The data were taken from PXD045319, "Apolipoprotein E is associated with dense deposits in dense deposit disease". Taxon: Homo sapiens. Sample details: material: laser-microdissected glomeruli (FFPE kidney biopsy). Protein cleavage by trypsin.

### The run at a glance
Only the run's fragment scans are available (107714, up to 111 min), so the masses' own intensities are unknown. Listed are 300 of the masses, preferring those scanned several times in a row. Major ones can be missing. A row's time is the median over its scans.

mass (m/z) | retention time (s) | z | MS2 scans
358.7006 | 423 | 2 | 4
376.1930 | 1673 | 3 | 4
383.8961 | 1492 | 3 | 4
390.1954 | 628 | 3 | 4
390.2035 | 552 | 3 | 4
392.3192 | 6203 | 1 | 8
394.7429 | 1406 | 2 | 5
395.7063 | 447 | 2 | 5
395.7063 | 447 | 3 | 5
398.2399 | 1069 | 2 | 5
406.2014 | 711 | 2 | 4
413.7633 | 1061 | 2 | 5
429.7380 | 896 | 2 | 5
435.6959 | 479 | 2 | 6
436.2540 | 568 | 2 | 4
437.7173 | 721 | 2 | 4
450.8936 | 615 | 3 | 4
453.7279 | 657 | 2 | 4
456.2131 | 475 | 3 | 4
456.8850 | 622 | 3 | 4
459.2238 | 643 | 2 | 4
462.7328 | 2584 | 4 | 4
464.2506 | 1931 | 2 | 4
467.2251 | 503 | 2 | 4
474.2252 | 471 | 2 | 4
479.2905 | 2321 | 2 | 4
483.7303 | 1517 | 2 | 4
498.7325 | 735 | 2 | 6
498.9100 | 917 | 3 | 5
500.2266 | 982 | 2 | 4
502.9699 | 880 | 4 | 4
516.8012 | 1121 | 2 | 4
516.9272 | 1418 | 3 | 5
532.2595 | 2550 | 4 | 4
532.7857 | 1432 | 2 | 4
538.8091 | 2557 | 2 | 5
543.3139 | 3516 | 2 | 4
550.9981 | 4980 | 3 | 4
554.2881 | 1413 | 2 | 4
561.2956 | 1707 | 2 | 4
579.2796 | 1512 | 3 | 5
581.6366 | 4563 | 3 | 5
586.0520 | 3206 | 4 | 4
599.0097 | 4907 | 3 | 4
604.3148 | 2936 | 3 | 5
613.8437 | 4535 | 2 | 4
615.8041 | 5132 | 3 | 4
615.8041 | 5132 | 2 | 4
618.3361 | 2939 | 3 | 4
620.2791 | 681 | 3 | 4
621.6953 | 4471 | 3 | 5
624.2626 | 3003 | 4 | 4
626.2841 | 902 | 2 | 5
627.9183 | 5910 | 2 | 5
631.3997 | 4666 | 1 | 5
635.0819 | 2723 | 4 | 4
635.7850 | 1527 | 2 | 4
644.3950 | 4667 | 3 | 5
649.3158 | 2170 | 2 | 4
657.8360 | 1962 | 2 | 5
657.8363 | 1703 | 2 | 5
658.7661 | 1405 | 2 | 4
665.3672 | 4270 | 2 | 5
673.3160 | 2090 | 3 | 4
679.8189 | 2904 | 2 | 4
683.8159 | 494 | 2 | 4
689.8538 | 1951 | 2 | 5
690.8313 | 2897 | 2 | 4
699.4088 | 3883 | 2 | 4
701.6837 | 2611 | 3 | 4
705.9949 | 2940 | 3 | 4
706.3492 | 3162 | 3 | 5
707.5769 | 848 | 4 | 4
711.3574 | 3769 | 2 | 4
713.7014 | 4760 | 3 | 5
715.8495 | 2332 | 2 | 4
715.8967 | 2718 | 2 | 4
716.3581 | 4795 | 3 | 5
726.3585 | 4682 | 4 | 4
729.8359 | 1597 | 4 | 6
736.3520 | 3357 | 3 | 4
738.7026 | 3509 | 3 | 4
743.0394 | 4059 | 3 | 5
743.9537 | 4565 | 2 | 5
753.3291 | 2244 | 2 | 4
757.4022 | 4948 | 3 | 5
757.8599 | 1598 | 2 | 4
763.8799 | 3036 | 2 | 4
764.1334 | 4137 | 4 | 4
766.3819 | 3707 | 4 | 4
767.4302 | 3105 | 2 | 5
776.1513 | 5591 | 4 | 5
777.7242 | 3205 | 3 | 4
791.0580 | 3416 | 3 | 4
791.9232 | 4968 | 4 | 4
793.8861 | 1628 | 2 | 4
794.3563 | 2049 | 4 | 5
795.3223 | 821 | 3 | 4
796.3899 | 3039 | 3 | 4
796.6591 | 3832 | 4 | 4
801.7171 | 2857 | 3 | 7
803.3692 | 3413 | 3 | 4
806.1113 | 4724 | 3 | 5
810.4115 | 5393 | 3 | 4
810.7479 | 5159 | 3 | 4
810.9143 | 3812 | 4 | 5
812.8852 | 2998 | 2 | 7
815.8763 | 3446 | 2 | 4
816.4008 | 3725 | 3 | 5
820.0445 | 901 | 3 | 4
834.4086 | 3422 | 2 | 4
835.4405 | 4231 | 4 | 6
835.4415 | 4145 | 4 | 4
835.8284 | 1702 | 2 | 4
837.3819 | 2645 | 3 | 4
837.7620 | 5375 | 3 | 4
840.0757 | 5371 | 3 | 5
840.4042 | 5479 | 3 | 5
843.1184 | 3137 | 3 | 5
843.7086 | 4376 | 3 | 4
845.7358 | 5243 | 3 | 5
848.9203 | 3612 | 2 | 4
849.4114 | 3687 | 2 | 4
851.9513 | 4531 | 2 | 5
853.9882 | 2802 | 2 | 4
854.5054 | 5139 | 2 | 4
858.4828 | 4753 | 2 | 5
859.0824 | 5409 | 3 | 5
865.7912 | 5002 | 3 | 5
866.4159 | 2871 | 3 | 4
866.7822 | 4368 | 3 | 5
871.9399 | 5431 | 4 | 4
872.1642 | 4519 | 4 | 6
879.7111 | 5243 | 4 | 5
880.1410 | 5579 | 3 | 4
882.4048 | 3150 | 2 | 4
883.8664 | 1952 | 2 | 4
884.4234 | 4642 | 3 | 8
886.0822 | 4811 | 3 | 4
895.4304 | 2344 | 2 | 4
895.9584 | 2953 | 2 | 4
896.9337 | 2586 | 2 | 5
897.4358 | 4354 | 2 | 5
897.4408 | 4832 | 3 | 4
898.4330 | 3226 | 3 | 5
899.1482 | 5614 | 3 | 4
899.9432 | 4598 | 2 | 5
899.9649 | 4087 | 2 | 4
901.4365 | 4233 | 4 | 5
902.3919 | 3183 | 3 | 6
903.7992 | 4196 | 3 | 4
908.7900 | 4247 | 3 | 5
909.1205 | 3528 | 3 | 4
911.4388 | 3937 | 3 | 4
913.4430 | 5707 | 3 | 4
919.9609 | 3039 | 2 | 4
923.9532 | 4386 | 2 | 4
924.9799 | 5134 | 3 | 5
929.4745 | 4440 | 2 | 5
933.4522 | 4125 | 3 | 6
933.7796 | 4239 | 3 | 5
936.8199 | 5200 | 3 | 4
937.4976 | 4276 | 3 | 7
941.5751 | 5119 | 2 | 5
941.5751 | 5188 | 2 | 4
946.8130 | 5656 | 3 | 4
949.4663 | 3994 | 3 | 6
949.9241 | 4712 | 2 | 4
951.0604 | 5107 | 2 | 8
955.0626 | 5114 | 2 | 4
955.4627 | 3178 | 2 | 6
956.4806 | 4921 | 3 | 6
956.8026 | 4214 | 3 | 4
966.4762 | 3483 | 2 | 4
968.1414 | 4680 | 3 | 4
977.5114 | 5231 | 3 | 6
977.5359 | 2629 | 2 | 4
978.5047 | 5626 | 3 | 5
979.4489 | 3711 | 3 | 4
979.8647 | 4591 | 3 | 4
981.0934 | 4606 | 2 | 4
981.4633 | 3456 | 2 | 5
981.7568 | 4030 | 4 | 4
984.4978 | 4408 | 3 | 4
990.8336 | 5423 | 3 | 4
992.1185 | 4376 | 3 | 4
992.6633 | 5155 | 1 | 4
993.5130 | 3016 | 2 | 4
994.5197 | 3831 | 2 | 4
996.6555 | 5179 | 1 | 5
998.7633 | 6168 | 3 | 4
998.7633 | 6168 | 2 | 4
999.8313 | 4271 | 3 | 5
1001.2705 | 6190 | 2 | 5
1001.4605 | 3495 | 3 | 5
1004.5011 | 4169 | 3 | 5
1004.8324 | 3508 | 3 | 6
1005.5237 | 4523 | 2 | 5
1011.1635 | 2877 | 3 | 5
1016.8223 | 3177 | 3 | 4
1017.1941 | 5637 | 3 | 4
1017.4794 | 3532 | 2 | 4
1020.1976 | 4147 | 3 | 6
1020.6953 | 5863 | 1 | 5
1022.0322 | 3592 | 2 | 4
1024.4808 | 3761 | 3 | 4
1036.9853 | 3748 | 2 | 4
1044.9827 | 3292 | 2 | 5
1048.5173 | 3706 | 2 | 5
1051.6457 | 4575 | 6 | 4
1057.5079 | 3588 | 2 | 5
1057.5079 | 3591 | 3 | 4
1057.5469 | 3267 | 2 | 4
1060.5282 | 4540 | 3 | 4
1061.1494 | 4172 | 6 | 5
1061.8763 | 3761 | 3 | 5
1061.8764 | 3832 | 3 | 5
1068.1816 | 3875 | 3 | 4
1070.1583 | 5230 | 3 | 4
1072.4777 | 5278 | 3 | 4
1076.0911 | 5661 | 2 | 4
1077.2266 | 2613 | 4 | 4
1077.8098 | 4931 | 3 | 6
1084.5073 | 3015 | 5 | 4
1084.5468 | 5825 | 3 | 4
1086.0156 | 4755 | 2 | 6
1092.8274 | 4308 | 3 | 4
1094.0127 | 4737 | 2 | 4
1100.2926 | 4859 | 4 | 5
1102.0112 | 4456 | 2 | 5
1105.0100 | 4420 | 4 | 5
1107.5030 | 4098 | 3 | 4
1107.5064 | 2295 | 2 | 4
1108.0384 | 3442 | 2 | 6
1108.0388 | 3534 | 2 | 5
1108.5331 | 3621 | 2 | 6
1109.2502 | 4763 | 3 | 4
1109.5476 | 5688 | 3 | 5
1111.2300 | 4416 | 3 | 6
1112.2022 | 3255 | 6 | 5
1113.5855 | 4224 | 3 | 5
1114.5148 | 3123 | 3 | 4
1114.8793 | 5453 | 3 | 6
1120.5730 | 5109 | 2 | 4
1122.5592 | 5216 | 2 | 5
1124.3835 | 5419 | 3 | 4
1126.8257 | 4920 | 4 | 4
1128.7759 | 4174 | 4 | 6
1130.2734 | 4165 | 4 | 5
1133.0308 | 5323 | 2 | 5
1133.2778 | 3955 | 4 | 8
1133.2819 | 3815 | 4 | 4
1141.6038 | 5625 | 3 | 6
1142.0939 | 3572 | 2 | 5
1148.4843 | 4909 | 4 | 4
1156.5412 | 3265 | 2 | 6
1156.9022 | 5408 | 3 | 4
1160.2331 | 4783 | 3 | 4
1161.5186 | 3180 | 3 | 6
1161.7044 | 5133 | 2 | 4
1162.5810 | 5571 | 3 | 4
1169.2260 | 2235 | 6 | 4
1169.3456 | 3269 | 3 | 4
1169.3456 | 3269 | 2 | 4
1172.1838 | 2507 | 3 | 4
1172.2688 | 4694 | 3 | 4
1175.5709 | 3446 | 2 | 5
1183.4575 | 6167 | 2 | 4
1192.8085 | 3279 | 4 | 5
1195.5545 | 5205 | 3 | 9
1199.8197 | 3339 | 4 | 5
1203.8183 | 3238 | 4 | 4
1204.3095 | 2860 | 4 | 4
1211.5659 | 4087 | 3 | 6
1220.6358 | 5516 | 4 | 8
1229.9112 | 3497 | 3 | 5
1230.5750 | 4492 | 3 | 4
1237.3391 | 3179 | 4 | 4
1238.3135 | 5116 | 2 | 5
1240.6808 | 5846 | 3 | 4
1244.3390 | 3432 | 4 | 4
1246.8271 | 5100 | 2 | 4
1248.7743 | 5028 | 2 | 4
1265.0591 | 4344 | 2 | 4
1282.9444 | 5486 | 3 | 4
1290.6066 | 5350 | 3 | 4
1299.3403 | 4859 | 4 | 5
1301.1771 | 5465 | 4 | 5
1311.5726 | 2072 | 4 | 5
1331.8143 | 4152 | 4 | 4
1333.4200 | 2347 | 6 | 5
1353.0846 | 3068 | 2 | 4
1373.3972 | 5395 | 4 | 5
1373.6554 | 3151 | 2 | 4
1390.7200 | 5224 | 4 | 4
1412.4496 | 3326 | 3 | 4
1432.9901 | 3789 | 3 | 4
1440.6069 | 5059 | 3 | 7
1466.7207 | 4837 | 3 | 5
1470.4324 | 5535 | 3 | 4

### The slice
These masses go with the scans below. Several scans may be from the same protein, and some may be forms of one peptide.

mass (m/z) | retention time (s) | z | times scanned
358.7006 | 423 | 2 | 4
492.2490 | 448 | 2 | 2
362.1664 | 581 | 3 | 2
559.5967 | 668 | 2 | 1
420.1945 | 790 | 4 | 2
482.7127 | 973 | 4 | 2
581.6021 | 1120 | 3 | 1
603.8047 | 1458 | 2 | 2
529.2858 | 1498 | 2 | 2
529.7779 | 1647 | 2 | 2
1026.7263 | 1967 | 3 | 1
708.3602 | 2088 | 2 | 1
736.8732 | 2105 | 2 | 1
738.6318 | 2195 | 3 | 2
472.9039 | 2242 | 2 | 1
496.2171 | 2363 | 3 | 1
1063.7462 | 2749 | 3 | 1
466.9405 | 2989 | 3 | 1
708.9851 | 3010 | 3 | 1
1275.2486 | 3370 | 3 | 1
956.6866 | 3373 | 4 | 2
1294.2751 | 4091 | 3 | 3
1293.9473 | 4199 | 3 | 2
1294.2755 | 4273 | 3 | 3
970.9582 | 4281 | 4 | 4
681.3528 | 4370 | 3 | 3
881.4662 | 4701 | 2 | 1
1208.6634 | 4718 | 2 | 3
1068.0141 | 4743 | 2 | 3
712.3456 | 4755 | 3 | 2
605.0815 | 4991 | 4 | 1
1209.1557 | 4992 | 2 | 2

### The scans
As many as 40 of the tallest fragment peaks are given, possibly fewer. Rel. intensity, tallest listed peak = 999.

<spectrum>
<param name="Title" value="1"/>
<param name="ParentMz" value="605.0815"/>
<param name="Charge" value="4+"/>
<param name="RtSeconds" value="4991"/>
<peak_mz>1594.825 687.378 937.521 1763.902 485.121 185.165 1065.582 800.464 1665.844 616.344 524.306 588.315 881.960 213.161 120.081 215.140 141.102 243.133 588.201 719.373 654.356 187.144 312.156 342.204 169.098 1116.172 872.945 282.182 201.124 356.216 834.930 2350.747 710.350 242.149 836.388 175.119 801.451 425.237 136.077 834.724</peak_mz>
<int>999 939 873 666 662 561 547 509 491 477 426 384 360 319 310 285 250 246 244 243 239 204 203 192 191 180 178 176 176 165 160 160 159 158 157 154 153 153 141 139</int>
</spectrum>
Suggested sequence: VLELSIPASAEQ[Deamidated]IQHLAGAIAER
Match probability: 0.90
Alternatives: VLELSIPASAEQIQ[Deamidated]HLAGAIAER - 0.05
The doubt is over which residue is modified.
Fragments explained for the leading candidate: 141.102: internal PA-CO, 169.098: internal PA, 175.119: y1+, 185.165: a2+, 201.124: internal LS, 213.161: b2+, 215.140: internal LE-CO, 242.149: internal IQ, 243.133: internal LE, 282.182: internal IPA, 342.204: b3+, 356.216: internal LEL, 524.306: b5-H2O+, 588.315: y17+++, 616.344: y6+, 654.356: y12++, 687.378: y7+, 800.464: y8+, 872.945: y17-H2O++, 881.960: y17++, 937.521: y9+, 1065.582: y10+, 1594.825: y15+, 1665.844: y16+

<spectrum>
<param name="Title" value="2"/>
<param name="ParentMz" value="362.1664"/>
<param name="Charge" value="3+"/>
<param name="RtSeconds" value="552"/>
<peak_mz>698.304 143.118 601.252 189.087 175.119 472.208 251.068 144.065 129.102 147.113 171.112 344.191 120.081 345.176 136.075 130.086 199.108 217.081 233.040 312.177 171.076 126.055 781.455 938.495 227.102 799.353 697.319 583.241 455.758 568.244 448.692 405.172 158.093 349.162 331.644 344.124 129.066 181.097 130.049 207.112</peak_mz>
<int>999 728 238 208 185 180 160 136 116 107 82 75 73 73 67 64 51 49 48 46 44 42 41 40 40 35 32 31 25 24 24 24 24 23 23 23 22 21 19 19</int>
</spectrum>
Suggested sequence: GIDTPQ[Deamidated]C[Carbamidomethyl]HR
Match probability: 0.99
Alternatives: n/a
Peaks accounted for: 143.118: a2+, 158.093: y1-NH3+, 171.112: b2+, 175.119: y1+, 181.097: internal TP-H2O, 189.087: internal DT-CO, 199.108: internal TP, 217.081: internal DT, 227.102: internal PQ[Deamidated], 312.177: y2+, 448.692: y7-H2O++, 472.208: y3+, 583.241: y4-H2O+, 601.252: y4+, 698.304: y5+, 799.353: y6+

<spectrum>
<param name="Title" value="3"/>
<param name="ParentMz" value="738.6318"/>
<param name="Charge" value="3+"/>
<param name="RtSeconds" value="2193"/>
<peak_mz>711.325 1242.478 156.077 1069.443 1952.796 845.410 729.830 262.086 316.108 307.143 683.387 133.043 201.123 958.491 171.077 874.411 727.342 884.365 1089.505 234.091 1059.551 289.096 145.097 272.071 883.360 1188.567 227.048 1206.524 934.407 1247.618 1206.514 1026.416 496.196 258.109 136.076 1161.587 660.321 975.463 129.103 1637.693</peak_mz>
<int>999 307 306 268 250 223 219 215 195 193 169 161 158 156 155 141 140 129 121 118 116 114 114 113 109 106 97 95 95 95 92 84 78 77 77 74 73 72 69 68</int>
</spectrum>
Suggested sequence: TC[Carbamidomethyl]SEC[Carbamidomethyl]QELHWGDPGLQC[Carbamidomethyl]H
Match probability: 0.90
Alternatives: n/a
Peaks accounted for: 133.043: imm. C(cam), 156.077: y1+, 234.091: a2+, 262.086: b2+, 316.108: y2+, 496.196: internal HWGD, 711.325: y6+, 1069.443: y9+, 1206.514: y10+, 1952.796: y16+

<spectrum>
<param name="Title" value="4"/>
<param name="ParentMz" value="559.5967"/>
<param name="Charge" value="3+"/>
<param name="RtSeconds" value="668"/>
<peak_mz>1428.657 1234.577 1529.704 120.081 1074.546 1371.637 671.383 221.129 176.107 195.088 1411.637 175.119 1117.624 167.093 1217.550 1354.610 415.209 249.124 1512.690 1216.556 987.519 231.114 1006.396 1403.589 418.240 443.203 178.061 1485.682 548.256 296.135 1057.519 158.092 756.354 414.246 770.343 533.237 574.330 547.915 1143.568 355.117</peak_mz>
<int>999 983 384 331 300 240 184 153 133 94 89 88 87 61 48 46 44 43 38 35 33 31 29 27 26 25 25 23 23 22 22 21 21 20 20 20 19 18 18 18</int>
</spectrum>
Suggested sequence: FTGHC[Carbamidomethyl]SC[Carbamidomethyl]RPGVSGVR
Match probability: 0.99
Alternatives: n/a
Peaks accounted for: 120.081: imm. F, 158.092: y1-NH3+, 167.093: internal GH-CO, 175.119: y1+, 195.088: internal GH, 221.129: a2+, 231.114: b2-H2O+, 249.124: b2+, 296.135: internal TGH, 355.117: internal GHC[Carbamidomethyl], 414.246: y8++, 415.209: a4+, 418.240: y4+, 443.203: b4+, 574.330: y6+, 671.383: y7+, 756.354: y14-H2O++, 987.519: y9+, 1006.396: b8+, 1057.519: y10-NH3+, 1074.546: y10+, 1216.556: y11-H2O+, 1217.550: y11-NH3+, 1234.577: y11+, 1354.610: y12-NH3+, 1371.637: y12+, 1403.589: b13+, 1411.637: y13-NH3+, 1428.657: y13+, 1512.690: y14-NH3+, 1529.704: y14+

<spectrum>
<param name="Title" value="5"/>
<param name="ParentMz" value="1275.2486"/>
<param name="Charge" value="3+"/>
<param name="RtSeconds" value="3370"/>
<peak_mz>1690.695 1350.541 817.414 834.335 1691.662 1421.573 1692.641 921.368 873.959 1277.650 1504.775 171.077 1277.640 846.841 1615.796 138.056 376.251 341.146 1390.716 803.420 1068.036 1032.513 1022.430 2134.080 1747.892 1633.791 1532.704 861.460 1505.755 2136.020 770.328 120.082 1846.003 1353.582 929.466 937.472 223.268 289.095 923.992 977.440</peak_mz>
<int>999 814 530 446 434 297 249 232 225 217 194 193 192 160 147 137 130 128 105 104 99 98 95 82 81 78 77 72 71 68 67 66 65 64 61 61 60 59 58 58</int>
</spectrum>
Suggested sequence: LSAHTHTLSLTDINELVC[Carbamidomethyl]GAPGDAPC[Carbamidomethyl]ATSPC[Carbamidomethyl]GGAGC[Carbamidomethyl]R
Match probability: 0.90
Alternatives: n/a
Peaks accounted for: 289.095: internal C[Carbamidomethyl]GA, 341.146: internal APGD, 817.414: b15++, 834.335: y8+, 861.460: b8+, 873.959: b16++, 921.368: y9+, 1022.430: y10+, 1277.640: b25-NH3++, 1277.650: b12+, 1350.541: y13+, 1390.716: b13+, 1421.573: y14+, 1504.775: b14+, 1615.796: b15-H2O+, 1690.695: y17+, 1846.003: b17+, 2134.080: b20+

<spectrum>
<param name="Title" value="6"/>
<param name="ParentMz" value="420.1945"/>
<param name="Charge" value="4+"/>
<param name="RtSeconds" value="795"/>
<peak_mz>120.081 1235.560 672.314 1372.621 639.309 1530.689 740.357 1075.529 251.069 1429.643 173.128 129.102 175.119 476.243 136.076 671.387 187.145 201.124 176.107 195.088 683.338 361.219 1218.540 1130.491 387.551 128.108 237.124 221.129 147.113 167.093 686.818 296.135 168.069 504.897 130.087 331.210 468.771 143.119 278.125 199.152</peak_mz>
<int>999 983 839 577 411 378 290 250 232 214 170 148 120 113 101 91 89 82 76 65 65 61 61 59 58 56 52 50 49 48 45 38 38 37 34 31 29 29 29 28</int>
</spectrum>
Suggested sequence: FTGHC[Carbamidomethyl]SC[Carbamidomethyl]R[Deamidated]PGVSGVR
Match probability: 0.45
Alternatives: n/a
Peaks accounted for: 120.081: imm. F, 167.093: internal GH-CO, 175.119: y1+, 195.088: internal GH, 221.129: a2+, 278.125: internal TGH-H2O, 296.135: internal TGH, 331.210: y3+, 671.387: y7+, 686.818: y12++, 1075.529: y10+, 1218.540: y11-NH3+, 1235.560: y11+, 1372.621: y12+, 1429.643: y13+, 1530.689: y14+

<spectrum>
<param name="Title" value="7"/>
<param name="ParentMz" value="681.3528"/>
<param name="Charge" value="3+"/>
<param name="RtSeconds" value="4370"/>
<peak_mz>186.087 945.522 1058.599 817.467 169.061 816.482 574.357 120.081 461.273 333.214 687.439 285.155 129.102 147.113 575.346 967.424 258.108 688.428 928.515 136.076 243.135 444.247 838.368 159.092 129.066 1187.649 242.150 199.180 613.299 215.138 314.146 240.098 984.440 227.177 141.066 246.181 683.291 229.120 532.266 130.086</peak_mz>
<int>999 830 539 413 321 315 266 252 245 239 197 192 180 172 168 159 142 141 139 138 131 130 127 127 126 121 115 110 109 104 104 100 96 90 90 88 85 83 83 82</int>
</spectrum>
Suggested sequence: GQVEQANQELQ[Deamidated]ELIQSVK
Match probability: 0.95
Alternatives: n/a
Peaks accounted for: 129.102: y1-H2O+, 130.086: y1-NH3+, 147.113: y1+, 169.061: b2-NH3+, 186.087: b2+, 199.180: internal LI-CO, 215.138: internal EL-CO, 227.177: internal LI, 229.120: internal VE, 240.098: internal EQ-H2O, 242.150: internal IQ, 243.135: internal EL, 246.181: y2+, 258.108: internal EQ, 285.155: b3+, 314.146: internal QAN, 333.214: y3+, 444.247: y4-NH3+, 461.273: y4+, 574.357: y5+, 613.299: b6+, 687.439: y6+, 816.482: y7+, 838.368: b8-NH3+, 945.522: y8+, 967.424: b9-NH3+, 984.440: b9+, 1058.599: y9+, 1187.649: y10+

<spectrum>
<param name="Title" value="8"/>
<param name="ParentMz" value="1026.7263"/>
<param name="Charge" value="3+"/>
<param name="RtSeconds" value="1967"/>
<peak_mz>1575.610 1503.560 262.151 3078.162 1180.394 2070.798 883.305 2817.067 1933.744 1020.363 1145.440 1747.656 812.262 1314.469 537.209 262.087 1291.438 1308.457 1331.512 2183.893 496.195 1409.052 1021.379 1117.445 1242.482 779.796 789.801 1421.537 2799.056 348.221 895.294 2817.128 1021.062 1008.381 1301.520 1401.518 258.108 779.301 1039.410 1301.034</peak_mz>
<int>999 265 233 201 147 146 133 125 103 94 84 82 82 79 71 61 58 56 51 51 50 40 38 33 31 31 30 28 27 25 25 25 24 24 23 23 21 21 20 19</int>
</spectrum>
Against scan 3, this peptide measures about 864.28 Da heavier. Shared peaks include scan 3's b2+. Shifted by that mass: scan 3's y1+ to 1020.363 (y8+ here), y2+ to 1180.394 (y9+ here), y6+ to 1575.610 (y13+ here), y9+ to 1933.744 (y16+ here), y10+ to 2070.798 (y17+ here).
Suggested sequence: TC[Carbamidomethyl]SEC[Carbamidomethyl]QELHWGDPGLQC[Carbamidomethyl]HAC[Carbamidomethyl]DC[Carbamidomethyl]DSR
Match probability: 0.99
Alternatives: n/a
Peaks accounted for: 258.108: internal QE, 262.087: b2+, 262.151: y2+, 496.195: internal HWGD, 537.209: y4+, 779.301: y13-H2O++, 779.796: y13-NH3++, 812.262: y6+, 883.305: y7+, 895.294: b7+, 1008.381: b8+, 1020.363: y8+, 1021.062: precursor-NH3+++, 1117.445: a9+, 1145.440: b9+, 1180.394: y9+, 1291.438: y10-NH3+, 1308.457: y10+, 1314.469: b10-NH3+, 1331.512: b10+, 1409.052: y23++, 1421.537: y11+, 1503.560: b12+, 1575.610: y13+, 1747.656: y15+, 1933.744: y16+, 2070.798: y17+, 2183.893: y18+, 2799.056: b23-H2O+, 2817.067: b23+, 3078.162: precursor+

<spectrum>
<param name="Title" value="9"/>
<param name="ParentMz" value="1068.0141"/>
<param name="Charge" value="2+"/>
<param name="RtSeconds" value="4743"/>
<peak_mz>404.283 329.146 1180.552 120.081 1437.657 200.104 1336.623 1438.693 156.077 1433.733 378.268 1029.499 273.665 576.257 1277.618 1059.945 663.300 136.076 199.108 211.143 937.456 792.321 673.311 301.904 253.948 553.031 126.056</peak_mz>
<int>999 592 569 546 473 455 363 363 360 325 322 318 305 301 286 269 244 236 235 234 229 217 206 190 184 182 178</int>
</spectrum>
Suggested sequence: AQELQQTGVLGAFESSFWH
Match probability: 0.99
Alternatives: n/a
Peaks accounted for: 120.081: imm. F, 156.077: y1+, 200.104: b2+, 329.146: b3+, 576.257: y4+, 663.300: y5+, 792.321: y6+, 937.456: b9-H2O+, 1180.552: y10+, 1336.623: y12+, 1437.657: y13+

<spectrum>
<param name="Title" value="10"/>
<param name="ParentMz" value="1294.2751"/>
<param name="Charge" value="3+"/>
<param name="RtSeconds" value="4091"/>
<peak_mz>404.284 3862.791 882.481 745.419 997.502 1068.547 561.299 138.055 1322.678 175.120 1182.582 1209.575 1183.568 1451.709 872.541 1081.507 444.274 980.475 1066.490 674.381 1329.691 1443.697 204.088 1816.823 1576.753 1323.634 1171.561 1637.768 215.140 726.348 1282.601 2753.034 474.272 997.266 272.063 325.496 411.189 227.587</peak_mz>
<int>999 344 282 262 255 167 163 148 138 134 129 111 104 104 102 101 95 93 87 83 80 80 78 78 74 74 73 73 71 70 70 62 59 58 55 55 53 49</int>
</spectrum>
Suggested sequence: EIGEATEHLTQLEADLTDVQDENFNAN[Deamidated]HALSGLER
Match probability: 0.90
Alternatives: n/a
Peaks accounted for: 175.120: y1+, 215.140: a2+, 411.189: b4-H2O+, 474.272: y4+, 561.299: y5+, 674.381: y6+, 726.348: b13++, 745.419: y7+, 882.481: y8+, 980.475: b9+, 997.502: y9+, 1068.547: y10+, 1081.507: b10+, 1182.582: y11+, 1209.575: b11+, 1322.678: b12+, 1443.697: y13+, 1451.709: b13+, 1637.768: b15+

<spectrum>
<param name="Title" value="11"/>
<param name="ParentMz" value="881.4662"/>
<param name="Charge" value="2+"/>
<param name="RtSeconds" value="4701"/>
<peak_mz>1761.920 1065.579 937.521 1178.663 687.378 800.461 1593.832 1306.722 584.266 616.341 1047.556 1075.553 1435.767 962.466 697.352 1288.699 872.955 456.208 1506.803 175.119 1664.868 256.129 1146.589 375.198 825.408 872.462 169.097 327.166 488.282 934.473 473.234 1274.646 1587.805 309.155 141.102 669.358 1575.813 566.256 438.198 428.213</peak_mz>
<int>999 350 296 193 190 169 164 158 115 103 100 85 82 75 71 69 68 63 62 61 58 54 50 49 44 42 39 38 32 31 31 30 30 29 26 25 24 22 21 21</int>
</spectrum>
Relative to scan 1, this peptide measures about 655.38 Da lighter. The peaks in common include scan 1's y1+, y6+, y7+, y8+, y9+ and y10+.
Suggested sequence: PASAEQIQHLAGAIAER
Match probability: 0.99
Alternatives: n/a
Peaks accounted for: 141.102: a2+, 169.097: b2+, 175.119: y1+, 256.129: b3+, 309.155: b4-H2O+, 327.166: b4+, 375.198: y3+, 428.213: a5+, 438.198: b5-H2O+, 456.208: b5+, 488.282: y4+, 566.256: b6-H2O+, 584.266: b6+, 616.341: y6+, 669.358: a7+, 687.378: y7+, 697.352: b7+, 800.461: y8+, 825.408: b8+, 872.462: precursor-H2O++, 872.955: precursor-NH3++, 934.473: a9+, 937.521: y9+, 962.466: b9+, 1047.556: a10+, 1065.579: y10+, 1075.553: b10+, 1146.589: b11+, 1178.663: y11+, 1274.646: b13+, 1306.722: y12+, 1435.767: y13+, 1506.803: y14+, 1575.813: y15-H2O+, 1587.805: b16+, 1593.832: y15+, 1664.868: y16+, 1761.920: precursor+

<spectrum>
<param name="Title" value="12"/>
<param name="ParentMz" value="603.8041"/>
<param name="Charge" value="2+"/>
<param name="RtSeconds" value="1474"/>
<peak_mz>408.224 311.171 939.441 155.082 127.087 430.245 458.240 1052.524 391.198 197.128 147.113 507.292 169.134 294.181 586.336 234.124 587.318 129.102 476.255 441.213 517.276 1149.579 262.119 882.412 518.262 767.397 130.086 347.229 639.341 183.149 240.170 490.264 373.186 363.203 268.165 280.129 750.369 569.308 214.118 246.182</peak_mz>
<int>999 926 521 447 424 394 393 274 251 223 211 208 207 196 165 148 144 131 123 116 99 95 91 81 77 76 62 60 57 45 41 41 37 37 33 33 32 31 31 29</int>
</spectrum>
Suggested sequence: GPLGDQYQ[Deamidated]TVK
Match probability: 0.95
Alternatives: n/a
Peaks accounted for: 127.087: a2+, 129.102: y1-H2O+, 130.086: y1-NH3+, 147.113: y1+, 155.082: b2+, 240.170: a3+, 246.182: y2+, 268.165: b3+, 311.171: y5-H2O++, 347.229: y3+, 639.341: y5+, 750.369: y6-NH3+, 767.397: y6+, 882.412: y7+, 939.441: y8+, 1052.524: y9+, 1149.579: y10+

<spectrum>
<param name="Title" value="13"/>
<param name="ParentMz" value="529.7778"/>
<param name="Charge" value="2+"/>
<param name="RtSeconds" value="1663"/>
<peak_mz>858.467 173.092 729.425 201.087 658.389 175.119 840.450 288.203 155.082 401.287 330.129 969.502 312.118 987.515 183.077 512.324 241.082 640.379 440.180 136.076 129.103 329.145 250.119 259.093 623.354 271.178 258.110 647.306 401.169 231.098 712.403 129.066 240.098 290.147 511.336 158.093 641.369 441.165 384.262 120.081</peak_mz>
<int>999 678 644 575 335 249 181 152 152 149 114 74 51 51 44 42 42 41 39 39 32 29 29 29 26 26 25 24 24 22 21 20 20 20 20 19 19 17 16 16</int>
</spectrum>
Suggested sequence: AQ[Deamidated]EAEQLLR
Match probability: 0.99
Alternatives: n/a
Peaks accounted for: 158.093: y1-NH3+, 173.092: a2+, 175.119: y1+, 183.077: b2-H2O+, 201.087: b2+, 231.098: internal Q[Deamidated]E-CO, 240.098: internal EQ-H2O, 241.082: internal Q[Deamidated]E-H2O, 258.110: internal EQ, 259.093: internal Q[Deamidated]E, 271.178: y2-NH3+, 288.203: y2+, 312.118: b3-H2O+, 329.145: internal AEQ, 330.129: b3+, 384.262: y3-NH3+, 401.169: b4+, 401.287: y3+, 511.336: y4-H2O+, 512.324: y4-NH3+, 640.379: y5-H2O+, 658.389: y5+, 712.403: y6-NH3+, 729.425: y6+, 840.450: y7-H2O+, 858.467: y7+, 969.502: y8-H2O+, 987.515: y8+

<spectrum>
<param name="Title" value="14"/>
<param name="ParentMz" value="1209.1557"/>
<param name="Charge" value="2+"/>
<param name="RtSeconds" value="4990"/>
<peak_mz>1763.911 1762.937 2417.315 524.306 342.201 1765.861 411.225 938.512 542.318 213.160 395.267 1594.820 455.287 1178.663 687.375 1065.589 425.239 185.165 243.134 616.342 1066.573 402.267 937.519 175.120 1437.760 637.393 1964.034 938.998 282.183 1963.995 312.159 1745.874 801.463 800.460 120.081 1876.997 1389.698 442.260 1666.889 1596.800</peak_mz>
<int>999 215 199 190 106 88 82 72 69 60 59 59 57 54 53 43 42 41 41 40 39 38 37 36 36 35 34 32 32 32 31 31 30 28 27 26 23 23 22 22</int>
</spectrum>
The same neutral mass as scan 1, at another charge and at about the same time. Shared peaks include that scan's b3+, y1+, y6+, y7+, y8+, y9+, y10+ and y15+.
Suggested sequence: VLELSIPASAEQ[Deamidated]IQHLAGAIAER
Match probability: 0.90
Alternatives: n/a
Peaks accounted for: 175.120: y1+, 185.165: a2+, 213.160: b2+, 282.183: internal IPA, 342.201: b3+, 455.287: b4+, 524.306: b5-H2O+, 542.318: b5+, 616.342: y6+, 637.393: b6-H2O+, 687.375: y7+, 800.460: y8+, 937.519: y9+, 938.512: y18++, 1065.589: y10+, 1178.663: y11+, 1594.820: y15+, 1745.874: y17-NH3+, 1762.937: y17+, 2417.315: precursor+

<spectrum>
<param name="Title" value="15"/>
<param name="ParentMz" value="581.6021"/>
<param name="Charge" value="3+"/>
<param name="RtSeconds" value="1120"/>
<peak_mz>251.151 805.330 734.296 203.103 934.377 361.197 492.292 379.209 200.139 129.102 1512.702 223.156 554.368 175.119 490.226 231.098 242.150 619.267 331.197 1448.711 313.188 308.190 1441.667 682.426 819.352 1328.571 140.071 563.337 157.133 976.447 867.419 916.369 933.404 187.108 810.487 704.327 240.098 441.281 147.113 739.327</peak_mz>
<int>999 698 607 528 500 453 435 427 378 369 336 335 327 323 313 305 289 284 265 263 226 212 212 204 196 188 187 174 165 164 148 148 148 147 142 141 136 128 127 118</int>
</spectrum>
Suggested sequence: TEALM[Oxidation]DAQKEDFNSK
Match probability: 0.90
Alternatives: n/a
Peaks accounted for: 129.102: y1-H2O+, 147.113: y1+, 203.103: a2+, 231.098: b2+, 739.327: y6+, 867.419: y7+, 1328.571: y11+, 1441.667: y12+, 1448.711: y13-CH4SO+, 1512.702: y13+

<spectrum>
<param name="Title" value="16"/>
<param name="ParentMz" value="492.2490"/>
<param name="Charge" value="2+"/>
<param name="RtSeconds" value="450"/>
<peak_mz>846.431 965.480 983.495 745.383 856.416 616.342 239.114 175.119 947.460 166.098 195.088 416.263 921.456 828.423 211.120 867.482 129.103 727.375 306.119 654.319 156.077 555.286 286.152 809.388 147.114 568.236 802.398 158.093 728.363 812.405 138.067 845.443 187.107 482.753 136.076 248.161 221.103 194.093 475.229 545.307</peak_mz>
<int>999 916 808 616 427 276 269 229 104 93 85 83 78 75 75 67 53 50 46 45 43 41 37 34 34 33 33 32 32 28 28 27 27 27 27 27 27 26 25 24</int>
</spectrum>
Suggested sequence: HTQ[Deamidated]AELQR
Match probability: 0.99
Alternatives: n/a
Peaks accounted for: 158.093: y1-NH3+, 175.119: y1+, 211.120: a2+, 221.103: b2-H2O+, 239.114: b2+, 286.152: y2-NH3+, 416.263: y3+, 545.307: y4+, 568.236: b5+, 616.342: y5+, 727.375: y6-H2O+, 728.363: y6-NH3+, 745.383: y6+, 809.388: b7+, 828.423: y7-H2O+, 846.431: y7+, 983.495: precursor+

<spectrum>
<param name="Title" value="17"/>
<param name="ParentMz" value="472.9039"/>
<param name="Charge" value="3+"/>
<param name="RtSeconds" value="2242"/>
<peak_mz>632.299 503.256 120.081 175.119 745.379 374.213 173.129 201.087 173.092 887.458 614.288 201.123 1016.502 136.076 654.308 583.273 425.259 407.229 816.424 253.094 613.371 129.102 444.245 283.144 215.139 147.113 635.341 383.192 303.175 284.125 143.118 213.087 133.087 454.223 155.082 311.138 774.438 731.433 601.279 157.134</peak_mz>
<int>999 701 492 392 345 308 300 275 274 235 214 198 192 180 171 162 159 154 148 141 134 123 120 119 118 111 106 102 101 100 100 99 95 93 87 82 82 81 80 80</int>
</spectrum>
Suggested sequence: AETVQ[Deamidated]AALEEAQR
Match probability: 0.99
Alternatives: n/a
Peaks accounted for: 173.092: a2+, 173.129: internal TV-CO, 175.119: y1+, 201.087: b2+, 201.123: internal TV, 284.125: b3-H2O+, 303.175: y2+, 374.213: y3+, 383.192: b4-H2O+, 503.256: y4+, 583.273: b6-H2O+, 601.279: b6+, 614.288: y5-H2O+, 632.299: y5+, 654.308: b7-H2O+, 745.379: y6+, 816.424: y7+, 887.458: y8+, 1016.502: y9+

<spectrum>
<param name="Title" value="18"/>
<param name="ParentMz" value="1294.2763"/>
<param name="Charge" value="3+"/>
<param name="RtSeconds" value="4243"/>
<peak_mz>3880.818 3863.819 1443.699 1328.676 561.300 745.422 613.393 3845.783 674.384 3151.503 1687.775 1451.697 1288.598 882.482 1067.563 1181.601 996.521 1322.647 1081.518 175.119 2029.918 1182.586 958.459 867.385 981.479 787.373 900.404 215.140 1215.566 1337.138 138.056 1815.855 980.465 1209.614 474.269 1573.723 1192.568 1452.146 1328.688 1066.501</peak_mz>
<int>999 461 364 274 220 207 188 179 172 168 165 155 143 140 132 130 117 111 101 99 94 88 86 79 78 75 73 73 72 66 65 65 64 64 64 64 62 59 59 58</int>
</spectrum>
The same precursor as scan 10, but 3 min later. A modification may sit on another residue here, which would move the fragments between the two sites. Recurring here: that scan's b13+, y1+, y4+, y5+, y6+, y7+, y8+ and y13+.
Suggested sequence: EIGEATEHLTQLEADLTDVQDEN[Deamidated]FNANHALSGLER
Match probability: 0.95
Alternatives: n/a
Peaks accounted for: 175.119: y1+, 215.140: a2+, 474.269: y4+, 561.300: y5+, 674.384: y6+, 745.422: y7+, 867.385: b8+, 882.482: y8+, 980.465: b9+, 996.521: y9+, 1067.563: y10+, 1081.518: b10+, 1181.601: y11+, 1215.566: y22++, 1288.598: precursor-NH3+++, 1322.647: b12+, 1328.676: y12+, 1443.699: y13+, 1451.697: b13+, 1687.775: y15+, 2029.918: y18+, 3151.503: y28+, 3880.818: precursor+

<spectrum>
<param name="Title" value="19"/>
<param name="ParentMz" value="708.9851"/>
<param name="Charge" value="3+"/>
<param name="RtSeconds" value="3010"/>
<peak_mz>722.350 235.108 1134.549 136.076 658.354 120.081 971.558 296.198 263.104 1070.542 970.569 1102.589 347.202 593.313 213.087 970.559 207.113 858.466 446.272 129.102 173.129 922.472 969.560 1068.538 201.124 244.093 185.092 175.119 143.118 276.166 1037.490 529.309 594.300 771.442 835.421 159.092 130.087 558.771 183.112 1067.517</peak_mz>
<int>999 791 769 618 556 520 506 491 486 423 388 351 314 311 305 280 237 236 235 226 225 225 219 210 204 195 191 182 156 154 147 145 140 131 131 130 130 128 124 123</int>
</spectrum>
Suggested sequence: DFLN[Deamidated]QEGADPDSIEM[Oxidation]VATR
Match probability: 0.65
Alternatives: DFLNQ[Deamidated]EGADPDSIEM[Oxidation]VATR - 0.30
The doubt is over which residue is modified.
Fragments explained for the leading candidate: 120.081: imm. F, 173.129: internal SI-CO, 175.119: y1+, 183.112: internal SI-H2O, 185.092: internal DP-CO, 201.124: internal SI, 213.087: internal DP, 235.108: a2+, 244.093: internal N[Deamidated]Q, 263.104: b2+, 276.166: y2+, 347.202: y3+, 446.272: y4+, 529.309: y5-CH4SO+, 558.771: y10-H2O++, 593.313: y5+, 658.354: y6-CH4SO+, 722.350: y6+, 835.421: y7+, 858.466: y8-CH4SO+, 922.472: y8+, 1037.490: y9+, 1070.542: y10-CH4SO+, 1134.549: y10+

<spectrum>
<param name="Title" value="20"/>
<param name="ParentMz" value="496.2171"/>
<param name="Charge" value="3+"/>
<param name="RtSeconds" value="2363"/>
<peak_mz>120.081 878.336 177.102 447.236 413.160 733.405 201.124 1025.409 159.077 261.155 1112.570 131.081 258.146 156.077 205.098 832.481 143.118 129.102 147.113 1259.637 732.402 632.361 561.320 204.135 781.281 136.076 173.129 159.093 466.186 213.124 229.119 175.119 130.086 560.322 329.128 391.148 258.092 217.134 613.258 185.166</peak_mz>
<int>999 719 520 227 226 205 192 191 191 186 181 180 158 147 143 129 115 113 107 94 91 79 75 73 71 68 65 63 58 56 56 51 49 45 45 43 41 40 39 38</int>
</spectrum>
Suggested sequence: GFSGIFPAC[Carbamidomethyl]HPC[Carbamidomethyl]H
Match probability: 0.99
Alternatives: n/a
Peaks accounted for: 120.081: imm. F, 156.077: y1+, 177.102: a2+, 205.098: b2+, 258.092: internal PC[Carbamidomethyl], 258.146: internal SGI, 329.128: internal PAC[Carbamidomethyl], 391.148: y6++, 413.160: y3+, 466.186: internal PAC[Carbamidomethyl]H, 781.281: y6+, 878.336: y7+, 1025.409: y8+

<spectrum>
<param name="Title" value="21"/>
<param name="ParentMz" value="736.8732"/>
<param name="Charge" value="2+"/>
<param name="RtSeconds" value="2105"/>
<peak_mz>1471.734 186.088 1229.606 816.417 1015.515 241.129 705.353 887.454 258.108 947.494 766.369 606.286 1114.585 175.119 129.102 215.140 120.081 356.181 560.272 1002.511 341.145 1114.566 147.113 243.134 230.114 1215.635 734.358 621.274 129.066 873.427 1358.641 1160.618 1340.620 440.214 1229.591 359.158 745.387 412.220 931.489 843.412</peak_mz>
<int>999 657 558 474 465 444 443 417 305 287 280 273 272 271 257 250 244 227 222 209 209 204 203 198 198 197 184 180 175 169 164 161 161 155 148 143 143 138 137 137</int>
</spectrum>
Relative to scan 17, this peptide measures about 56.04 Da heavier. Recurring here: scan 17's y1+, y6+, y7+ and y8+.
Suggested sequence: [Carbamidomethyl]-AETVQAALEEAQR
Match probability: 0.70
Alternatives: AE[Carbamidomethyl]TVQAALEEAQR - 0.10
The doubt is over which residue is modified.
Fragments explained for the leading candidate: 129.066: b1+, 175.119: y1+, 230.114: a2+, 258.108: b2+, 341.145: b3-H2O+, 359.158: b3+, 440.214: b4-H2O+, 745.387: y6+, 816.417: y7+, 887.454: y8+, 1015.515: y9+, 1114.585: y10+, 1215.635: y11+

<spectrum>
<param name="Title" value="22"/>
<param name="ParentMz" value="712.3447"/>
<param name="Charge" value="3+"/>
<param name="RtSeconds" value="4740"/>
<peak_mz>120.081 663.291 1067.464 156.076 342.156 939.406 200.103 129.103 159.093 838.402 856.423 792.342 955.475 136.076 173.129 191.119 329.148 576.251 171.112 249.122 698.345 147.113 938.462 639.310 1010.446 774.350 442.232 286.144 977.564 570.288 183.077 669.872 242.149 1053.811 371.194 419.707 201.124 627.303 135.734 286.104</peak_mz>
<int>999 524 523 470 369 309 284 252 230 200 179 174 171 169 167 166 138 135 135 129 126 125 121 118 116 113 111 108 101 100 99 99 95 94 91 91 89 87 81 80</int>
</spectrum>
Same neutral mass as scan 9, in a different charge state and at about the same time. The peaks in common include scan 9's b2+, b3+, y1+, y4+ and y5+.
Suggested sequence: AQELQQTGVLGAFESSFWH
Match probability: 0.99
Alternatives: n/a
Peaks accounted for: 120.081: imm. F, 156.076: y1+, 159.093: imm. W, 171.112: internal LG, 183.077: b2-NH3+, 200.103: b2+, 242.149: internal LQ, 329.148: b3+, 342.156: y2+, 371.194: internal QEL, 442.232: b4+, 570.288: b5+, 576.251: y4+, 663.291: y5+, 698.345: b6+, 792.342: y6+, 838.402: b8-H2O+, 856.423: b8+, 938.462: b9-NH3+, 939.406: y7+, 955.475: b9+, 1010.446: y8+, 1067.464: y9+

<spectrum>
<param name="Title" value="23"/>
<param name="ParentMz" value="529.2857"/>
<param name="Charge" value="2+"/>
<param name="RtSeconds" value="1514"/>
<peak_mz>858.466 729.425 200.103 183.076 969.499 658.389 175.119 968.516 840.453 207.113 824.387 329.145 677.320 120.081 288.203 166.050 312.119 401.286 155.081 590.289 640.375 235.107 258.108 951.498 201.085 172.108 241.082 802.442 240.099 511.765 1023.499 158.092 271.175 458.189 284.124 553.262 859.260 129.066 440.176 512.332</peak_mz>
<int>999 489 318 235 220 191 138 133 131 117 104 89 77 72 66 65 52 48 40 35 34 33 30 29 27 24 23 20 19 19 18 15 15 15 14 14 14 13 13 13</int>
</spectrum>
Against scan 13, this peptide measures about 0.98 Da lighter. The peaks in common include that scan's y1+, y2+, y3+, y5+, y6+ and y7+. Shifted by that mass: that scan's b2+ to 200.103, b3+ to 329.145.
Suggested sequence: AQEAEQLLR
Match probability: 0.99
Alternatives: n/a
Peaks accounted for: 158.092: y1-NH3+, 172.108: a2+, 175.119: y1+, 183.076: b2-NH3+, 200.103: b2+, 201.085: internal EA, 240.099: internal QE-H2O, 258.108: internal QE, 271.175: y2-NH3+, 288.203: y2+, 312.119: b3-NH3+, 329.145: b3+, 401.286: y3+, 458.189: internal QEAE, 640.375: y5-H2O+, 658.389: y5+, 729.425: y6+, 840.453: y7-H2O+, 858.466: y7+, 968.516: y8-H2O+, 969.499: y8-NH3+

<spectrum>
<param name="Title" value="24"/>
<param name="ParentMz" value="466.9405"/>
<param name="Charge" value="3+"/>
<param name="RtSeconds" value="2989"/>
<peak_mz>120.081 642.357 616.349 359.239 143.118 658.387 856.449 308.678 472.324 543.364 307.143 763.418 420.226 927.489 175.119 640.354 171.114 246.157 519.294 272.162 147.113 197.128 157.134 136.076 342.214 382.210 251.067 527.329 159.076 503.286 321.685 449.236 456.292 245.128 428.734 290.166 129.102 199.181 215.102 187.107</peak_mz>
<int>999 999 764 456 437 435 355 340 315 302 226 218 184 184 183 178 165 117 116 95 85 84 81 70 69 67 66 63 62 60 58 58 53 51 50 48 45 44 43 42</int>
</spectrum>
Suggested sequence: VRSLADVDAILAR
Match probability: 0.99
Alternatives: n/a
Peaks accounted for: 120.081: b2-NH3++, 175.119: y1+, 187.107: internal DV-CO, 215.102: internal DV, 246.157: y2+, 272.162: internal SLA, 321.685: b6++, 342.214: y3-NH3+, 359.239: y3+, 428.734: b8++, 456.292: b4+, 472.324: y4+, 527.329: b5+, 543.364: y5+, 642.357: b6+, 658.387: y6+, 856.449: b8+, 927.489: b9+
Likely co-fragmented peptide: GIFPVLC[Carbamidomethyl]K/2 at m/z 467.27, with 147.113: y1+, 171.114: b2+, 307.143: y2+, 420.226: y3+, 519.294: y4+, 616.349: y5+, 763.418: y6+

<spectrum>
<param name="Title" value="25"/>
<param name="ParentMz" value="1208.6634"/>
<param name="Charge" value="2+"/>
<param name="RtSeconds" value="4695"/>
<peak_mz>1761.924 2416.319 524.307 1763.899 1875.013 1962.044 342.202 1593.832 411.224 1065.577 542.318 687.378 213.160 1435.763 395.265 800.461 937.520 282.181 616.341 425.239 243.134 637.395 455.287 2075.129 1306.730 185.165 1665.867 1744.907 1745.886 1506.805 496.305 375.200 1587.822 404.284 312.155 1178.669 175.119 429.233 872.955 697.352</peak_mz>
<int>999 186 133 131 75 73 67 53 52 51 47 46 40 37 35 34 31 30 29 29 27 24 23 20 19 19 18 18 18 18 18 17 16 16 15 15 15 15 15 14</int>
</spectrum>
Compared with scan 14, the neutral mass is about 0.98 Da lighter. Shared peaks include scan 14's b5+, y1+, y6+, y7+, y8+, y9+, y10+ and y11+. Moved by the same mass: scan 14's y15+ to 1593.832, y17+ to 1761.924.
Suggested sequence: VLELSIPASAEQIQHLAGAIAER
Match probability: 0.99
Alternatives: n/a
Peaks accounted for: 175.119: y1+, 185.165: a2+, 213.160: b2+, 243.134: internal LE, 282.181: internal IPA, 342.202: b3+, 375.200: y3+, 455.287: b4+, 524.307: b5-H2O+, 542.318: b5+, 616.341: y6+, 637.395: b6-H2O+, 687.378: y7+, 800.461: y8+, 872.955: y17-NH3++, 937.520: y9+, 1065.577: y10+, 1178.669: y11+, 1306.730: y12+, 1435.763: y13+, 1506.805: y14+, 1593.832: y15+, 1744.907: y17-NH3+, 1761.924: y17+, 1875.013: y18+, 1962.044: y19+, 2075.129: y20+, 2416.319: precursor+

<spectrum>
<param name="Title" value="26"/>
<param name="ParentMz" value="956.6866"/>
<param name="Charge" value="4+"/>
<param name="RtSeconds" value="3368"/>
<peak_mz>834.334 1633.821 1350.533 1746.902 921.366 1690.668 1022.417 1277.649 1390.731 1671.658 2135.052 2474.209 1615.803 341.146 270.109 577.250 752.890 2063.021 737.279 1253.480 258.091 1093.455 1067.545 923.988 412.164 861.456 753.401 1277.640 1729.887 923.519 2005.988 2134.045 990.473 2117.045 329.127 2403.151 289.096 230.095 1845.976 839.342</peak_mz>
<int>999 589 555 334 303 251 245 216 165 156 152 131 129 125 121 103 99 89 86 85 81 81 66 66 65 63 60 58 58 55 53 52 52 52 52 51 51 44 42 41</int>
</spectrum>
The same neutral mass as scan 5, at another charge and at about the same time. The peaks in common include that scan's b13+, b17+, b20+, y8+, y9+, y10+, y13+ and y17+.
Suggested sequence: LSAHTHTLSLTDINELVC[Carbamidomethyl]GAPGDAPC[Carbamidomethyl]ATSPC[Carbamidomethyl]GGAGC[Carbamidomethyl]R
Match probability: 0.99
Alternatives: n/a
Peaks accounted for: 230.095: internal PC[Carbamidomethyl]-CO, 258.091: internal PC[Carbamidomethyl], 270.109: internal PGD, 289.096: internal C[Carbamidomethyl]GA, 329.127: internal APC[Carbamidomethyl], 341.146: internal APGD, 577.250: y6+, 737.279: y7+, 752.890: b14++, 834.334: y8+, 861.456: b8+, 921.366: y9+, 1022.417: y10+, 1067.545: b20++, 1093.455: y11+, 1253.480: y12+, 1277.649: b12+, 1350.533: y13+, 1390.731: b13+, 1615.803: b15-H2O+, 1633.821: b15+, 1690.668: y17+, 1729.887: b16-NH3+, 1746.902: b16+, 1845.976: b17+, 2005.988: b18+, 2063.021: b19+, 2117.045: b20-NH3+, 2134.045: b20+, 2403.151: b23+, 2474.209: b24+

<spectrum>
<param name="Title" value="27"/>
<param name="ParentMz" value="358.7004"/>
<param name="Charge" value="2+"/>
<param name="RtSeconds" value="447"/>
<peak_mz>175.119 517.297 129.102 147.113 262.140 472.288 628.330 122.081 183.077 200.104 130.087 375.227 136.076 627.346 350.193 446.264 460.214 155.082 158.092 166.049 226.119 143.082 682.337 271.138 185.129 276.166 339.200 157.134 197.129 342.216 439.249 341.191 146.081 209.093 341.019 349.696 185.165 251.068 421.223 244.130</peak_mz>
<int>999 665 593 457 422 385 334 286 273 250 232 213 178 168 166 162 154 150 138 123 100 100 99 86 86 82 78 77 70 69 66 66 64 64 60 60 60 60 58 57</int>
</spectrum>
Suggested sequence: AQAALDK
Match probability: 0.99
Alternatives: n/a
Peaks accounted for: 129.102: y1-H2O+, 130.087: y1-NH3+, 143.082: internal AA, 147.113: y1+, 157.134: internal AL-CO, 183.077: b2-NH3+, 185.129: internal AL, 200.104: b2+, 244.130: y2-H2O+, 262.140: y2+, 271.138: b3+, 349.696: precursor-H2O++, 350.193: precursor-NH3++, 375.227: y3+, 446.264: y4+, 517.297: y5+, 627.346: y6-H2O+, 628.330: y6-NH3+

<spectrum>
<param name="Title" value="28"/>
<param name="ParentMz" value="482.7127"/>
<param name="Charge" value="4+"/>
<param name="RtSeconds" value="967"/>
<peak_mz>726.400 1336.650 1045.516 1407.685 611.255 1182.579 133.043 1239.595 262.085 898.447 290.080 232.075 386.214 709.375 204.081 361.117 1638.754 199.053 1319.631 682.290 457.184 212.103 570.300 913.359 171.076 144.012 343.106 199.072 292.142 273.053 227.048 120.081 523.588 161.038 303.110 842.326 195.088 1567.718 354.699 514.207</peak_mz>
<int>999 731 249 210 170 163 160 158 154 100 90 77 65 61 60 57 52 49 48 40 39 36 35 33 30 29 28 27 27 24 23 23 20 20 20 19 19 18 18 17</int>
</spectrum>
Suggested sequence: C[Carbamidomethyl]EAC[Carbamidomethyl]APGHFGDPSRPGGR
Match probability: 0.99
Alternatives: n/a
Peaks accounted for: 120.081: imm. F, 133.043: a1+, 195.088: internal GH, 204.081: internal AC[Carbamidomethyl]-CO, 212.103: internal PGG, 232.075: internal AC[Carbamidomethyl], 262.085: a2+, 290.080: b2+, 292.142: internal PGH, 303.110: internal AC[Carbamidomethyl]A, 343.106: b3-H2O+, 354.699: y7-H2O++, 361.117: b3+, 386.214: y4+, 457.184: internal HFGD, 611.255: internal PGHFGD, 709.375: y7-NH3+, 726.400: y7+, 898.447: y9+, 1045.516: y10+, 1182.579: y11+, 1239.595: y12+, 1319.631: y13-NH3+, 1336.650: y13+, 1407.685: y14+, 1567.718: y15+, 1638.754: y16+

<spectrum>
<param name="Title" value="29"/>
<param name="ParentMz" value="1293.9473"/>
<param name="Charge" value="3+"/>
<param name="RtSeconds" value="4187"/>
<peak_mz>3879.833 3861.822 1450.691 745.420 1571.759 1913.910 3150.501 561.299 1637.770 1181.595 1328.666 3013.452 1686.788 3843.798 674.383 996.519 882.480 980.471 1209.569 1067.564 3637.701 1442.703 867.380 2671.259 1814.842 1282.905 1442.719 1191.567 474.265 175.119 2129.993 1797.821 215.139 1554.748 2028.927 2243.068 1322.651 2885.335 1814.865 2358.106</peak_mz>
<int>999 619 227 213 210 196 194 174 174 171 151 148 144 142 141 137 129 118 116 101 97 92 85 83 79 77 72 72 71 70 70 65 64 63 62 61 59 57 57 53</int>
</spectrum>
Against scan 10, this peptide measures about 0.98 Da lighter. Shared peaks include scan 10's b12+, b15+, y1+, y4+, y5+, y6+, y7+ and y8+. Moved by the same mass: scan 10's y9+ to 996.519, y10+ to 1067.564, y11+ to 1181.595, y13+ to 1442.719.
Suggested sequence: EIGEATEHLTQLEADLTDVQDENFNANHALSGLER
Match probability: 0.99
Alternatives: n/a
Peaks accounted for: 175.119: y1+, 215.139: a2+, 474.265: y4+, 561.299: y5+, 674.383: y6+, 745.420: y7+, 867.380: b8+, 882.480: y8+, 980.471: b9+, 996.519: y9+, 1067.564: y10+, 1181.595: y11+, 1191.567: b11-H2O+, 1209.569: b11+, 1322.651: b12+, 1328.666: y12+, 1442.719: y13+, 1450.691: y26++, 1554.748: y14-NH3+, 1571.759: y14+, 1637.770: b15+, 1686.788: y15+, 1797.821: y16-NH3+, 1814.842: y16+, 1913.910: y17+, 2028.927: y18+, 2129.993: y19+, 2243.068: y20+, 2358.106: y21+, 2671.259: y24+, 3013.452: y27+, 3150.501: y28+, 3637.701: y33+, 3879.833: precursor+

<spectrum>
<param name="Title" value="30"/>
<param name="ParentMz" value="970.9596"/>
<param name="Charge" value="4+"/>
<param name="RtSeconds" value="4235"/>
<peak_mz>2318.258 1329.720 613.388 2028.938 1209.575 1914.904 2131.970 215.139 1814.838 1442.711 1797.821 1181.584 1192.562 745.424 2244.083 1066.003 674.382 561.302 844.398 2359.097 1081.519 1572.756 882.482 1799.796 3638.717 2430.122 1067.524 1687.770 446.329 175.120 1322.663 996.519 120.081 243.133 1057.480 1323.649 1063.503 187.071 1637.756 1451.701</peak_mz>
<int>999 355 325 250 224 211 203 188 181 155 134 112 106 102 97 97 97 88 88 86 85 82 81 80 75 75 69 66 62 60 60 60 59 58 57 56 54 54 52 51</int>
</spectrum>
Same neutral mass as scan 18, in a different charge state and at about the same time. The peaks in common include scan 18's y1+, y5+, y6+, y7+, y8+, y9+, y11+ and y15+.
Suggested sequence: EIGEATEHLTQLEADLTDVQDEN[Deamidated]FNANHALSGLER
Match probability: 0.55
Alternatives: EIGEATEHLTQLEADLTDVQDENFN[Deamidated]ANHALSGLER - 0.25
The doubt is over which residue is modified.
Fragments explained for the leading candidate: 120.081: imm. F, 175.120: y1+, 187.071: internal GE, 215.139: a2+, 243.133: b2+, 561.302: y5+, 674.382: y6+, 745.424: y7+, 844.398: y15++, 882.482: y8+, 996.519: y9+, 1057.480: y19-NH3++, 1063.503: b10-H2O+, 1066.003: y19++, 1081.519: b10+, 1181.584: y11+, 1192.562: b11-NH3+, 1209.575: b11+, 1322.663: b12+, 1451.701: b13+, 1572.756: y14+, 1637.756: b15+, 1687.770: y15+, 1797.821: y16-H2O+, 1914.904: y17+, 2244.083: y20+, 2359.097: y21+, 2430.122: y22+, 3638.717: y33+

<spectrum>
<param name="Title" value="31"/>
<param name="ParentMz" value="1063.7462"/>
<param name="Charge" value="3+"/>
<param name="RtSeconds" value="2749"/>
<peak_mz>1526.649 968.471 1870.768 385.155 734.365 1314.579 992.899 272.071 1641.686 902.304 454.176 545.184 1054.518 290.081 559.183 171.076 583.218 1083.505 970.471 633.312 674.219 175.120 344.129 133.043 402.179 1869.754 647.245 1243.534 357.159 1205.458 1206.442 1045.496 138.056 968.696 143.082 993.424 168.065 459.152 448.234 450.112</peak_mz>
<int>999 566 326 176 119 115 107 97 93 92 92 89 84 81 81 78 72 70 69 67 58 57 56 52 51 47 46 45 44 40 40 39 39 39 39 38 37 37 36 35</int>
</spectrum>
Suggested sequence: C[Carbamidomethyl]Q[Ammonia-loss]LC[Carbamidomethyl]EC[Carbamidomethyl]SGNIDPMDPDAC[Carbamidomethyl]DPHTGQC[Carbamidomethyl]LR
Match probability: 0.75
Alternatives: n/a
Peaks accounted for: 133.043: a1+, 175.120: y1+, 272.071: b2+, 290.081: internal C[Carbamidomethyl]E, 344.129: internal DPM, 357.159: a3+, 385.155: b3+, 402.179: internal QC[Carbamidomethyl]L, 448.234: y3+, 450.112: internal C[Carbamidomethyl]EC[Carbamidomethyl], 459.152: internal DPMD, 545.184: b4+, 559.183: internal PDAC[Carbamidomethyl]D, 633.312: y5+, 674.219: b5+, 734.365: y6+, 968.471: y8+, 992.899: y17++, 1083.505: y9+, 1205.458: b10+, 1243.534: y10+, 1314.579: y11+, 1526.649: y13+, 1641.686: y14+, 1869.754: y16+

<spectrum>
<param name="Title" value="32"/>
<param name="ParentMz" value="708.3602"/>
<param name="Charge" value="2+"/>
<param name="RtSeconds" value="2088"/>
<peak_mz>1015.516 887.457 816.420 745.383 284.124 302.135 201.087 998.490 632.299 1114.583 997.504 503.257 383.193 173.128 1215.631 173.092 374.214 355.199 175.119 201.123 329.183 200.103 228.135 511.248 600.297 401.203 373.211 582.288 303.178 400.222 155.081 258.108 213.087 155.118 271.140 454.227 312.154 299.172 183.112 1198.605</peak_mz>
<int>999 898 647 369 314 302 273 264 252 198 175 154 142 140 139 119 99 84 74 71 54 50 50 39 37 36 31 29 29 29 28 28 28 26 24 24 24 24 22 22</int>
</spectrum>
Against scan 17, the neutral mass is about 0.98 Da lighter. Shared peaks include scan 17's y1+, y2+, y3+, y4+, y5+, y6+, y7+ and y8+. Shifted by that mass: that scan's b6+ to 600.297, y9+ to 1015.516.
Suggested sequence: AETVQAALEEAQR
Match probability: 0.99
Alternatives: n/a
Peaks accounted for: 173.092: a2+, 173.128: internal TV-CO, 175.119: y1+, 183.112: internal TV-H2O, 200.103: internal QA, 201.087: b2+, 201.123: internal TV, 228.135: internal VQ, 271.140: internal QAA, 284.124: b3-H2O+, 299.172: internal VQA, 302.135: b3+, 303.178: y2+, 329.183: internal TVQ, 374.214: y3+, 383.193: b4-H2O+, 401.203: b4+, 503.257: y4+, 511.248: b5-H2O+, 582.288: b6-H2O+, 600.297: b6+, 632.299: y5+, 745.383: y6+, 816.420: y7+, 887.457: y8+, 997.504: y9-H2O+, 998.490: y9-NH3+, 1015.516: y9+, 1114.583: y10+, 1198.605: y11-NH3+, 1215.631: y11+

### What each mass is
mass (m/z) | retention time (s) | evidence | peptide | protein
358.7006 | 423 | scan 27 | AQAALDK | LAMB2
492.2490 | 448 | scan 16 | HTQ[Deamidated]AELQR | LAMB2
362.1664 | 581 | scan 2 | GIDTPQ[Deamidated]C[Carbamidomethyl]HR | LAMB2
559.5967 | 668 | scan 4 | FTGHC[Carbamidomethyl]SC[Carbamidomethyl]RPGVSGVR | LAMB2
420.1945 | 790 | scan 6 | FTGHC[Carbamidomethyl]SC[Carbamidomethyl]R[Deamidated]PGVSGVR (only a guess) | LAMB2, if the peptide is right
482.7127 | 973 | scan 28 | C[Carbamidomethyl]EAC[Carbamidomethyl]APGHFGDPSRPGGR | LAMB2
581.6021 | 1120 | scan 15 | TEALM[Oxidation]DAQKEDFNSK | LAMB2
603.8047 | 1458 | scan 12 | GPLGDQYQ[Deamidated]TVK | LAMB2
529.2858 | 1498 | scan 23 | AQEAEQLLR | LAMB2
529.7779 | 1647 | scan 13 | AQ[Deamidated]EAEQLLR | LAMB2
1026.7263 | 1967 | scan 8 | TC[Carbamidomethyl]SEC[Carbamidomethyl]QELHWGDPGLQC[Carbamidomethyl]HAC[Carbamidomethyl]DC[Carbamidomethyl]DSR | LAMB2
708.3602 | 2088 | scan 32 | AETVQAALEEAQR | LAMB2
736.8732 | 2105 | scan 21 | [Carbamidomethyl]-AETVQAALEEAQR (uncertain) | LAMB2, if the peptide is right
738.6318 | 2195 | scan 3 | TC[Carbamidomethyl]SEC[Carbamidomethyl]QELHWGDPGLQC[Carbamidomethyl]H | LAMB2
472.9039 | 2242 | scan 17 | AETVQ[Deamidated]AALEEAQR | LAMB2
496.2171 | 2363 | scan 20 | GFSGIFPAC[Carbamidomethyl]HPC[Carbamidomethyl]H | LAMB2
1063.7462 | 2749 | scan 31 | C[Carbamidomethyl]Q[Ammonia-loss]LC[Carbamidomethyl]EC[Carbamidomethyl]SGNIDPMDPDAC[Carbamidomethyl]DPHTGQC[Carbamidomethyl]LR (uncertain) | LAMB2, if the peptide is right
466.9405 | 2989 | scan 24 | VRSLADVDAILAR | LAMB2
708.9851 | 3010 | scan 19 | DFLN[Deamidated]QEGADPDSIEM[Oxidation]VATR (site uncertain) | LAMB2
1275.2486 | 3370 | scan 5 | LSAHTHTLSLTDINELVC[Carbamidomethyl]GAPGDAPC[Carbamidomethyl]ATSPC[Carbamidomethyl]GGAGC[Carbamidomethyl]R | LAMB2
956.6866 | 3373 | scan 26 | LSAHTHTLSLTDINELVC[Carbamidomethyl]GAPGDAPC[Carbamidomethyl]ATSPC[Carbamidomethyl]GGAGC[Carbamidomethyl]R | LAMB2
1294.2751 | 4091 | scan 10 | EIGEATEHLTQLEADLTDVQDENFNAN[Deamidated]HALSGLER | LAMB2
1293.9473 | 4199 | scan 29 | EIGEATEHLTQLEADLTDVQDENFNANHALSGLER | LAMB2
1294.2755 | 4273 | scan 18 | EIGEATEHLTQLEADLTDVQDEN[Deamidated]FNANHALSGLER | LAMB2
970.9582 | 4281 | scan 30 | EIGEATEHLTQLEADLTDVQDEN[Deamidated]FNANHALSGLER (site uncertain) | LAMB2
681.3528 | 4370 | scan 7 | GQVEQANQELQ[Deamidated]ELIQSVK | LAMB2
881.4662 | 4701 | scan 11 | PASAEQIQHLAGAIAER | LAMB2
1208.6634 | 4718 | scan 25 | VLELSIPASAEQIQHLAGAIAER | LAMB2
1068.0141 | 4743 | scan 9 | AQELQQTGVLGAFESSFWH | LAMB2
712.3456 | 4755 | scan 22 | AQELQQTGVLGAFESSFWH | LAMB2
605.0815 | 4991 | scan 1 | VLELSIPASAEQ[Deamidated]IQHLAGAIAER (site uncertain) | LAMB2
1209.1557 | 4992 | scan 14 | VLELSIPASAEQ[Deamidated]IQHLAGAIAER | LAMB2

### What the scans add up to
- Scans 1, 2, 3, 4, 5, 7, 8, 9, 10, 11, 12, 13, 14, 15, 16, 17, 18, 19, 20, 22, 23, 24, 25, 26, 27, 28, 29, 30 and 32: 20 peptides of Laminin subunit beta-2 (LAMB2, P55268). These scans cover residues 965-982, 1124-1172, 1179-1191, 1215-1233, 1268-1302, 1368-1382, 1393-1429, 1458-1465, 1491-1497, 1503-1575, 1604-1616 and 1695-1714 of its 1798 residues. Scans 6, 21 and 31 may belong here too.